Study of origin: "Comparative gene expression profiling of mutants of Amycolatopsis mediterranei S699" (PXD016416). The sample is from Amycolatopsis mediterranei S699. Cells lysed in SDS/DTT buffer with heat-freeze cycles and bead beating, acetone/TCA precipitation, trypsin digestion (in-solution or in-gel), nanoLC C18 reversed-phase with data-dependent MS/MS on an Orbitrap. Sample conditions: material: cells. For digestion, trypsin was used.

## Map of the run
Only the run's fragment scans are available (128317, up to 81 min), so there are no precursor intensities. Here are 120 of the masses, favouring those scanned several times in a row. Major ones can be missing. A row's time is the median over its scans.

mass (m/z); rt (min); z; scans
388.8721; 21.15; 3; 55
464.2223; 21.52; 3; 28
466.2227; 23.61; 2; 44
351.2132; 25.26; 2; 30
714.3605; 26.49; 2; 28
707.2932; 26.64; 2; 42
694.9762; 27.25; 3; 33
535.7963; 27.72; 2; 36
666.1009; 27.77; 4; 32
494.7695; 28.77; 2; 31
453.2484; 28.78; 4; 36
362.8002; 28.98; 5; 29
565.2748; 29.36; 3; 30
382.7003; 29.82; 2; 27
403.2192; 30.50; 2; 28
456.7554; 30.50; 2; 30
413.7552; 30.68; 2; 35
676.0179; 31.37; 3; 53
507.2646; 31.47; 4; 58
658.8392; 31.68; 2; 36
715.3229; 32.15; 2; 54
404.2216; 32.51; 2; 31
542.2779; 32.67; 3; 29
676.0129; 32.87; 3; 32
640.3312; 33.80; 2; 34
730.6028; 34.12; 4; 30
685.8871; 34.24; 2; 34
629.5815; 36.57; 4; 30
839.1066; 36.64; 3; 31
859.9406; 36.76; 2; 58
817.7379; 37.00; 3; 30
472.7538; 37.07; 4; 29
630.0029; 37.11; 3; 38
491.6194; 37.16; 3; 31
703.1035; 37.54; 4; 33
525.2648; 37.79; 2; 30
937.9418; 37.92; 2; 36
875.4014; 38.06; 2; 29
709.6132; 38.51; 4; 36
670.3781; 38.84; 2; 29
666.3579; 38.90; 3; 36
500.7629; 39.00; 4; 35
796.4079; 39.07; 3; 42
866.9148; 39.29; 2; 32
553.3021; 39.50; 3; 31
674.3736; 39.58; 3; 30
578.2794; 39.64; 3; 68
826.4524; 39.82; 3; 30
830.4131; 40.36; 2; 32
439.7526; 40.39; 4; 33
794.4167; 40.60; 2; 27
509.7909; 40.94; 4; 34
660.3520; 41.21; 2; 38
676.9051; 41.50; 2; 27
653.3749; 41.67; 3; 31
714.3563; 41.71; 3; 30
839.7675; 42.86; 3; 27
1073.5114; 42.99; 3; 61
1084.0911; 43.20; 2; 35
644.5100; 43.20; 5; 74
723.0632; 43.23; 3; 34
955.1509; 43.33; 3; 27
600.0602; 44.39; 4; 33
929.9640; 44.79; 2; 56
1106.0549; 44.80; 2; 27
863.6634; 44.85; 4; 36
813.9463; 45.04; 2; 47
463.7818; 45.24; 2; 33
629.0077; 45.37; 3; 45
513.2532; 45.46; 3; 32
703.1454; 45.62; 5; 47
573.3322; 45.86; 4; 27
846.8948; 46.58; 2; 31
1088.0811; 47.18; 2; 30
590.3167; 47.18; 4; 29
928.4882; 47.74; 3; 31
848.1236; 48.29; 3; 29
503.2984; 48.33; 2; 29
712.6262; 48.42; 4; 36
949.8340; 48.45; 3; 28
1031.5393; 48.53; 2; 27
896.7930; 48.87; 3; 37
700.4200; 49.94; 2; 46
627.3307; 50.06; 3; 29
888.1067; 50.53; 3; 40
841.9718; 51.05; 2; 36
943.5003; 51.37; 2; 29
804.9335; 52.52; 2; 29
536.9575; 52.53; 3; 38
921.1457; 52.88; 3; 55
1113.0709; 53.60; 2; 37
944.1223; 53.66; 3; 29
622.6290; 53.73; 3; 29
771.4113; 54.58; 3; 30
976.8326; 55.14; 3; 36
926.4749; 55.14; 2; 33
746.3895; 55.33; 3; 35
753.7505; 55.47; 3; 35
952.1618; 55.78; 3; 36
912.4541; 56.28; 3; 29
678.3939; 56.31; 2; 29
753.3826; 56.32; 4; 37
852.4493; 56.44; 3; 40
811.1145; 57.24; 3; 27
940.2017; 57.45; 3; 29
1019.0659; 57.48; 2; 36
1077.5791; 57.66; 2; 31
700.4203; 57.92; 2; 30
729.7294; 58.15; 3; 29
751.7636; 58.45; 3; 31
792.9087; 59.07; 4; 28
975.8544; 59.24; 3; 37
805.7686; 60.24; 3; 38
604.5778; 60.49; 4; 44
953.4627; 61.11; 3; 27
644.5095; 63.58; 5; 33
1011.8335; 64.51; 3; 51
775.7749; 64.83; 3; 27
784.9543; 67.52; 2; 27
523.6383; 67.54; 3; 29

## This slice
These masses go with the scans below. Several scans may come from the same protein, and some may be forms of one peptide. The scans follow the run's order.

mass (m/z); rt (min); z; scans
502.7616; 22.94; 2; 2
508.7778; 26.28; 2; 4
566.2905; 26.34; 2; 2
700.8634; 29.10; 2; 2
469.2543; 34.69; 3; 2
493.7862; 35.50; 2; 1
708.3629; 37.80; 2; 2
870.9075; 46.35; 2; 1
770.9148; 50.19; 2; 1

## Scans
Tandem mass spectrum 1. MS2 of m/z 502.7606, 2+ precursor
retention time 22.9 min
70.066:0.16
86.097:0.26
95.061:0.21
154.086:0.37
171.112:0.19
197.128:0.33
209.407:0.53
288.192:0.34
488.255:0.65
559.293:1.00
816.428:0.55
Rank 1: STGSLAGQAGR
Confidence: 0.90
Other candidates: -
Source protein: 6-deoxyerythronolide-B synthase (RAM_03160, A0A9R0NR59)
Labelled peaks: 86.097 is imm(L/I), 488.255 is y5, 559.293 is y6, 816.428 is y9

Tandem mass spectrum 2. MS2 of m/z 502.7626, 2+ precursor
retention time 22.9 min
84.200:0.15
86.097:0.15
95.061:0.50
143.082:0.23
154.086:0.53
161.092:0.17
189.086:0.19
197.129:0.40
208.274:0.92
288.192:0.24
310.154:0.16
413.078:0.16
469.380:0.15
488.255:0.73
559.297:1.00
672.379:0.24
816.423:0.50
Same precursor as scan 1 and at about the same time. The peaks in common include that scan's y5, y6 and y9.
Rank 1: STGSLAGQAGR
Confidence: 0.90
Other candidates: -
Source protein: 6-deoxyerythronolide-B synthase (RAM_03160, A0A9R0NR59)
Labelled peaks: 86.097 is imm(L/I), 161.092 is a2, 189.086 is b2, 488.255 is y5, 559.297 is y6, 672.379 is y7, 816.423 is y9

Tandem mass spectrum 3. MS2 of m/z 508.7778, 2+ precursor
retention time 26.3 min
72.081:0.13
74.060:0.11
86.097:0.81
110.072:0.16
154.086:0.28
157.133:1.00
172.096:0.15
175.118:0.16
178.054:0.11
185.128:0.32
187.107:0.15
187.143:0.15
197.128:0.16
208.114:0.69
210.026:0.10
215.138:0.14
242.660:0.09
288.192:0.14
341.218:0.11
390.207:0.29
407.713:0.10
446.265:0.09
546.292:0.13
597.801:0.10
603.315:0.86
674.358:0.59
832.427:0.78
Rank 1: ALGTAGGVASGR
Confidence: 0.99
Other candidates: -
Source protein: 6-deoxyerythronolide-B synthase (RAM_03160, A0A9R0NR59)
Labelled peaks: 72.081 is imm(V), 74.060 is imm(T), 86.097 is imm(L/I), 157.133 is a2, 175.118 is y1, 185.128 is b2, 390.207 is y4, 407.713 is y10-H2O^2, 546.292 is y6, 603.315 is y7, 674.358 is y8, 832.427 is y10

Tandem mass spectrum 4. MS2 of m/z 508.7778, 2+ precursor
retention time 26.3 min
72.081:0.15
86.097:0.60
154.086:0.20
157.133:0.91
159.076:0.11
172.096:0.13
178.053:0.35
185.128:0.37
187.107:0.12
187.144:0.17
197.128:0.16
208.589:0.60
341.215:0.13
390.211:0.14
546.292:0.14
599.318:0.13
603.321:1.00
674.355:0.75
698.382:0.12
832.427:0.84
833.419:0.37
Same precursor as scan 3 and at about the same time. Recurring here: scan 3's b2, y4, y7, y8 and y10.
Rank 1: ALGTAGGVASGR
Confidence: 0.99
Other candidates: -
Source protein: 6-deoxyerythronolide-B synthase (RAM_03160, A0A9R0NR59)
Labelled peaks: 72.081 is imm(V), 86.097 is imm(L/I), 157.133 is a2, 159.076 is int(GT), 185.128 is b2, 390.211 is y4, 603.321 is y7, 674.355 is y8, 698.382 is b9, 832.427 is y10

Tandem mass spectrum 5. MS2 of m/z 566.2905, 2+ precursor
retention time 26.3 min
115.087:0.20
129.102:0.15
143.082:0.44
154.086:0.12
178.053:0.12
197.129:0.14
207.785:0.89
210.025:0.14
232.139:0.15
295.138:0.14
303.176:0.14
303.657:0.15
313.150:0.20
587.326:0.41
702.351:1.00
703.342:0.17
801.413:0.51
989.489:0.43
Rank 1: AASTVDNGLAGR
Confidence: 0.99
Other candidates: -
Source protein: 6-deoxyerythronolide-B synthase (RAM_03160, A0A9R0NR59)
Labelled peaks: 115.087 is a2, 143.082 is b2, 232.139 is y2, 303.176 is y3, 313.150 is b4-H2O, 587.326 is y6, 702.351 is y7, 801.413 is y8, 989.489 is y10

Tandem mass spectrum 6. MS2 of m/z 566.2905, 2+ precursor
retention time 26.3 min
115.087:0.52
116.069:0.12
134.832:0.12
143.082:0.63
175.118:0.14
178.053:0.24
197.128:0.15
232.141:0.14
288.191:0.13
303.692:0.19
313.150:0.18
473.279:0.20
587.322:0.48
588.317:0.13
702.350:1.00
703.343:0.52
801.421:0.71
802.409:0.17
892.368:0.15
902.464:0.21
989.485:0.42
The same precursor as scan 5 and at about the same time. The peaks in common include that scan's b2, y2, y6, y7, y8 and y10.
Rank 1: AASTVDNGLAGR
Confidence: 0.99
Other candidates: -
Source protein: 6-deoxyerythronolide-B synthase (RAM_03160, A0A9R0NR59)
Labelled peaks: 115.087 is a2, 143.082 is b2, 175.118 is y1, 232.141 is y2, 313.150 is b4-H2O, 473.279 is y5, 587.322 is y6, 702.350 is y7, 801.421 is y8, 902.464 is y9, 989.485 is y10

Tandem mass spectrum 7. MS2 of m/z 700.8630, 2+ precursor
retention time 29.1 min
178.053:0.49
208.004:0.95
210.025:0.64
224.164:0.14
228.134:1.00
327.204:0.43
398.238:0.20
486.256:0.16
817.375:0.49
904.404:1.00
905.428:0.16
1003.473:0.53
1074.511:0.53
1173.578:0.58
Rank 1: VQVAVSGPNETGSR
Confidence: 0.90
Other candidates: -
Source protein: 6-deoxyerythronolide-B synthase (RAM_03160, A0A9R0NR59)
Labelled peaks: 228.134 is b2, 327.204 is b3, 398.238 is b4, 817.375 is y8, 904.404 is y9, 1003.473 is y10, 1074.511 is y11, 1173.578 is y12

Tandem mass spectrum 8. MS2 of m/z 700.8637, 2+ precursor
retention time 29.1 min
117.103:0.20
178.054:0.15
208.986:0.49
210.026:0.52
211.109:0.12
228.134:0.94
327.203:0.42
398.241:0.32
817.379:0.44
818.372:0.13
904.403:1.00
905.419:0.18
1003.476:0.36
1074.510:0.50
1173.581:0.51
Same precursor as scan 7 and at about the same time. Recurring here: scan 7's b2, b3, b4, y8, y9, y10, y11 and y12.
Rank 1: VQVAVSGPNETGSR
Confidence: 0.90
Other candidates: -
Source protein: 6-deoxyerythronolide-B synthase (RAM_03160, A0A9R0NR59)
Labelled peaks: 211.109 is b2-NH3, 228.134 is b2, 327.203 is b3, 398.241 is b4, 817.379 is y8, 904.403 is y9, 1003.476 is y10, 1074.510 is y11, 1173.581 is y12

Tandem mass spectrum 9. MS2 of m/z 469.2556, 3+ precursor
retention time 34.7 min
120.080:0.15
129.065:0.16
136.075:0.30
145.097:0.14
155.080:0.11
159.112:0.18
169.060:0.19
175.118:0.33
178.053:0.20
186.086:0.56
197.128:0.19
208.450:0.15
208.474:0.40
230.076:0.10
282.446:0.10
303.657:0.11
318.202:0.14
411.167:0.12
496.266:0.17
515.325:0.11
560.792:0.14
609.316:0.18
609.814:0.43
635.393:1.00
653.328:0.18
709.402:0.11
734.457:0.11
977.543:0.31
Rank 1: GQATAGGEVPHLLR
Confidence: 0.90
Other candidates: -
Source protein: 6-deoxyerythronolide-B synthase (RAM_03160, A0A9R0NR59)
Labelled peaks: 129.065 is int(AG), 169.060 is b2-NH3, 175.118 is y1, 186.086 is b2, 197.128 is int(VP), 318.202 is y5^2, 635.393 is y5, 734.457 is y6, 977.543 is y9

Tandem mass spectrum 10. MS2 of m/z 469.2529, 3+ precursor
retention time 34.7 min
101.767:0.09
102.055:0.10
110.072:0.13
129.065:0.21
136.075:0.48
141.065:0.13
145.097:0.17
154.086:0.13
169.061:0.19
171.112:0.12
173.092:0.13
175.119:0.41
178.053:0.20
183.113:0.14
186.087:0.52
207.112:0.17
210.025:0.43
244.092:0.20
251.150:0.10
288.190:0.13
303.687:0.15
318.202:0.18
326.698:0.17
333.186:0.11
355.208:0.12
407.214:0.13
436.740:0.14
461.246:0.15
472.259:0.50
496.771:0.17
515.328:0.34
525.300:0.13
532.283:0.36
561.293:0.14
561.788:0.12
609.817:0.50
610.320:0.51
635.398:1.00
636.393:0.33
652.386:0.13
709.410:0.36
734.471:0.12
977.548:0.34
The same precursor as scan 9 and at about the same time. Recurring here: that scan's b2, y1, y5, y5^2, y6 and y9.
Rank 1: GQATAGGEVPHLLR
Confidence: 0.90
Other candidates: -
Source protein: 6-deoxyerythronolide-B synthase (RAM_03160, A0A9R0NR59)
Labelled peaks: 102.055 is imm(E), 110.072 is imm(H), 169.061 is b2-NH3, 175.119 is y1, 186.087 is b2, 244.092 is int(GGE), 318.202 is y5^2, 635.398 is y5, 734.471 is y6, 977.548 is y9

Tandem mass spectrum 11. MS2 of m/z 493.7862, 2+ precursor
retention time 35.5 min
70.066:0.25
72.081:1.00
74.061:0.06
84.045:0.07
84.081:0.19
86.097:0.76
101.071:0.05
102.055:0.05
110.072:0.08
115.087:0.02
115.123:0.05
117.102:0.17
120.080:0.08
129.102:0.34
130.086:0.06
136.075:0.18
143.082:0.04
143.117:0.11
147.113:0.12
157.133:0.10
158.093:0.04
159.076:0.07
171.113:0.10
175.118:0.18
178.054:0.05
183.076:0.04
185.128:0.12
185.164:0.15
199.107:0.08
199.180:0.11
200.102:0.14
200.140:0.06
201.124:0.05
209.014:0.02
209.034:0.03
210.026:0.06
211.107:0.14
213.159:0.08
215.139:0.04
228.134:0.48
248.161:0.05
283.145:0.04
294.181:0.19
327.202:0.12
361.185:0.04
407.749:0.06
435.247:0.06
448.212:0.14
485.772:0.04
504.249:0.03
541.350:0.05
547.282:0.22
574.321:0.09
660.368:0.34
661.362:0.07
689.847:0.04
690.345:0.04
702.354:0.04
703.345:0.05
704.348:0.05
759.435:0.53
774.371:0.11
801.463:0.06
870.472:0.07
Rank 1: VQVIVSGER
Confidence: 0.99
Other candidates: -
Source protein: 6-deoxyerythronolide-B synthase (RAM_03160, A0A9R0NR59)
Labelled peaks: 72.081 is imm(V), 84.045 is imm(E-H2O), 86.097 is imm(L/I), 101.071 is imm(Q), 102.055 is imm(E), 158.093 is y1-NH3, 175.118 is y1, 185.164 is int(VI-CO), 200.140 is a2, 211.107 is b2-NH3, 213.159 is int(VI), 228.134 is b2, 327.202 is b3, 361.185 is y3, 435.247 is y8-H2O^2, 448.212 is y4, 547.282 is y5, 660.368 is y6, 759.435 is y7, 870.472 is y8-NH3

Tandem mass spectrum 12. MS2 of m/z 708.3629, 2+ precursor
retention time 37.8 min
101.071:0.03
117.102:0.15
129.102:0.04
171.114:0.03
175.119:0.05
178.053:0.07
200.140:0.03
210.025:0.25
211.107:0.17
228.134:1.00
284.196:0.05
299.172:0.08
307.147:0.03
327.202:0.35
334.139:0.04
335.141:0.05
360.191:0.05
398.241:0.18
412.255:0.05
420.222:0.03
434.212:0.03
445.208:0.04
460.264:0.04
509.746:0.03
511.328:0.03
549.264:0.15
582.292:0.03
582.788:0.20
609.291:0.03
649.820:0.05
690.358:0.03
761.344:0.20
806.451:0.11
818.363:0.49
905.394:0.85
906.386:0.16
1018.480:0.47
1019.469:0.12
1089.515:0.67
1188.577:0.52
Rank 1: VQVALSGPDETGSR
Confidence: 0.99
Other candidates: -
Source protein: 6-deoxyerythronolide-B synthase (RAM_03160, A0A9R0NR59)
Labelled peaks: 101.071 is imm(Q), 171.114 is int(VA), 175.119 is y1, 200.140 is a2, 211.107 is b2-NH3, 228.134 is b2, 284.196 is int(VAL), 299.172 is int(QVA), 327.202 is b3, 398.241 is b4, 412.255 is int(QVAL), 420.222 is y4, 509.746 is y10^2, 511.328 is b5, 549.264 is y5, 649.820 is y13-H2O^2, 761.344 is y7, 818.363 is y8, 905.394 is y9, 1018.480 is y10, 1089.515 is y11, 1188.577 is y12

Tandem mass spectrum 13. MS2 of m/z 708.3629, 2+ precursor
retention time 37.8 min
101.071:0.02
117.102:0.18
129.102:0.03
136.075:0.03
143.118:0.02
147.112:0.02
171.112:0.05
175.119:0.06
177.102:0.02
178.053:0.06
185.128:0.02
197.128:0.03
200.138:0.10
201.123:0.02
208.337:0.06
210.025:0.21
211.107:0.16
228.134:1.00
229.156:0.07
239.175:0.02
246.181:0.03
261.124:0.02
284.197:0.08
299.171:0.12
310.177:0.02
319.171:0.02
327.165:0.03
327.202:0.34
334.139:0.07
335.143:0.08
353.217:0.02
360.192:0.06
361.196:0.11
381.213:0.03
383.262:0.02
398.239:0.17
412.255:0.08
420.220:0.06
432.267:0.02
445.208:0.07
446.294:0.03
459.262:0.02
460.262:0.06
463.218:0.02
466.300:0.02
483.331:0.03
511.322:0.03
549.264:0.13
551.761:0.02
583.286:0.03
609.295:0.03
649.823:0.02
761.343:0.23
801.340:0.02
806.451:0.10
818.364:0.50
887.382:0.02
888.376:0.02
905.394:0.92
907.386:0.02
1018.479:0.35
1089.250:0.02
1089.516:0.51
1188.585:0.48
The same precursor as scan 12 and at about the same time. Recurring here: that scan's y4, y5, y7, y8, y9, y10, y11 and y12.
Rank 1: VQVALSGPDETGSR
Confidence: 0.99
Other candidates: -
Source protein: 6-deoxyerythronolide-B synthase (RAM_03160, A0A9R0NR59)
Labelled peaks: 101.071 is imm(Q), 143.118 is int(VA-CO), 171.112 is int(VA), 175.119 is y1, 185.128 is int(AL), 200.138 is a2, 201.123 is int(LS), 211.107 is b2-NH3, 228.134 is b2, 284.197 is int(VAL), 299.171 is int(QVA), 310.177 is b3-NH3, 319.171 is y3, 327.202 is b3, 381.213 is b4-NH3, 398.239 is b4, 412.255 is int(QVAL), 420.220 is y4, 483.331 is a5, 511.322 is b5, 549.264 is y5, 649.823 is y13-H2O^2, 761.343 is y7, 801.340 is y8-NH3, 818.364 is y8, 887.382 is y9-H2O, 888.376 is y9-NH3, 905.394 is y9, 1018.479 is y10, 1089.516 is y11, 1188.585 is y12

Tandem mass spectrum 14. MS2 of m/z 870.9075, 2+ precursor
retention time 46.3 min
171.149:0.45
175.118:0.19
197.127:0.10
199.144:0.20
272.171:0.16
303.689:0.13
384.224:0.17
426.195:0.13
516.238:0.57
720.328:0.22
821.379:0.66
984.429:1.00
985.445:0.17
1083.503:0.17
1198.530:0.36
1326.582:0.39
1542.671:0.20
Rank 1: VVSEGADVYTGFPEDR
Confidence: 0.99
Other candidates: -
Source protein: 6-deoxyerythronolide-B synthase (RAM_03160, A0A9R0NR59)
Labelled peaks: 171.149 is a2, 175.118 is y1, 199.144 is b2, 516.238 is y4, 720.328 is y6, 821.379 is y7, 984.429 is y8, 1083.503 is y9, 1198.530 is y10, 1326.582 is y12, 1542.671 is y14

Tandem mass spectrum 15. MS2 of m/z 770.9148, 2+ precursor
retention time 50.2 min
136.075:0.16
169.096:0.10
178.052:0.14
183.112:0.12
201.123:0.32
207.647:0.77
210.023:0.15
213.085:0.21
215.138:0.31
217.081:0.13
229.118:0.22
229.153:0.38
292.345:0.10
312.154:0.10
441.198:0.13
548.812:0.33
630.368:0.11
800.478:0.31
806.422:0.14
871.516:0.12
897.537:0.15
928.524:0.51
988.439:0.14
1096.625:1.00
Rank 1: EVTDPAGAAVWGLVR
Confidence: 0.90
Other candidates: -
Source protein: 6-deoxyerythronolide-B synthase (RAM_03160, A0A9R0NR59)
Labelled peaks: 169.096 is int(PA), 201.123 is a2, 213.085 is int(DP), 217.081 is int(TD), 229.118 is b2, 312.154 is b3-H2O, 548.812 is y11^2, 630.368 is y5, 800.478 is y7, 871.516 is y8, 928.524 is y9, 1096.625 is y11

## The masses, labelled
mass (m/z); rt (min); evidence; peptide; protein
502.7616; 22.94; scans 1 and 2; STGSLAGQAGR; 6-deoxyerythronolide-B synthase (A0A9R0NR59)
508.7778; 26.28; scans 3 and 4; ALGTAGGVASGR; 6-deoxyerythronolide-B synthase (A0A9R0NR59)
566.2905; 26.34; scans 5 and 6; AASTVDNGLAGR; 6-deoxyerythronolide-B synthase (A0A9R0NR59)
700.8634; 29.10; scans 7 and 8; VQVAVSGPNETGSR; 6-deoxyerythronolide-B synthase (A0A9R0NR59)
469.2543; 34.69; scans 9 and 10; GQATAGGEVPHLLR; 6-deoxyerythronolide-B synthase (A0A9R0NR59)
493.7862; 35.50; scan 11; VQVIVSGER; 6-deoxyerythronolide-B synthase (A0A9R0NR59)
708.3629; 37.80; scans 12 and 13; VQVALSGPDETGSR; 6-deoxyerythronolide-B synthase (A0A9R0NR59)
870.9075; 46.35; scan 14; VVSEGADVYTGFPEDR; 6-deoxyerythronolide-B synthase (A0A9R0NR59)
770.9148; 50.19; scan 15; EVTDPAGAAVWGLVR; 6-deoxyerythronolide-B synthase (A0A9R0NR59)

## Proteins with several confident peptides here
- Scans 1, 2, 3, 4, 5, 6, 7, 8, 9, 10, 11, 12, 13, 14 and 15: 9 peptides of 6-deoxyerythronolide-B synthase (RAM_03160, A0A9R0NR59). These scans cover residues 59-74, 178-189, 1003-1016, 1270-1284, 1574-1587, 2164-2174, 2665-2673, 3207-3218 and 4287-4300 of its 5060 residues.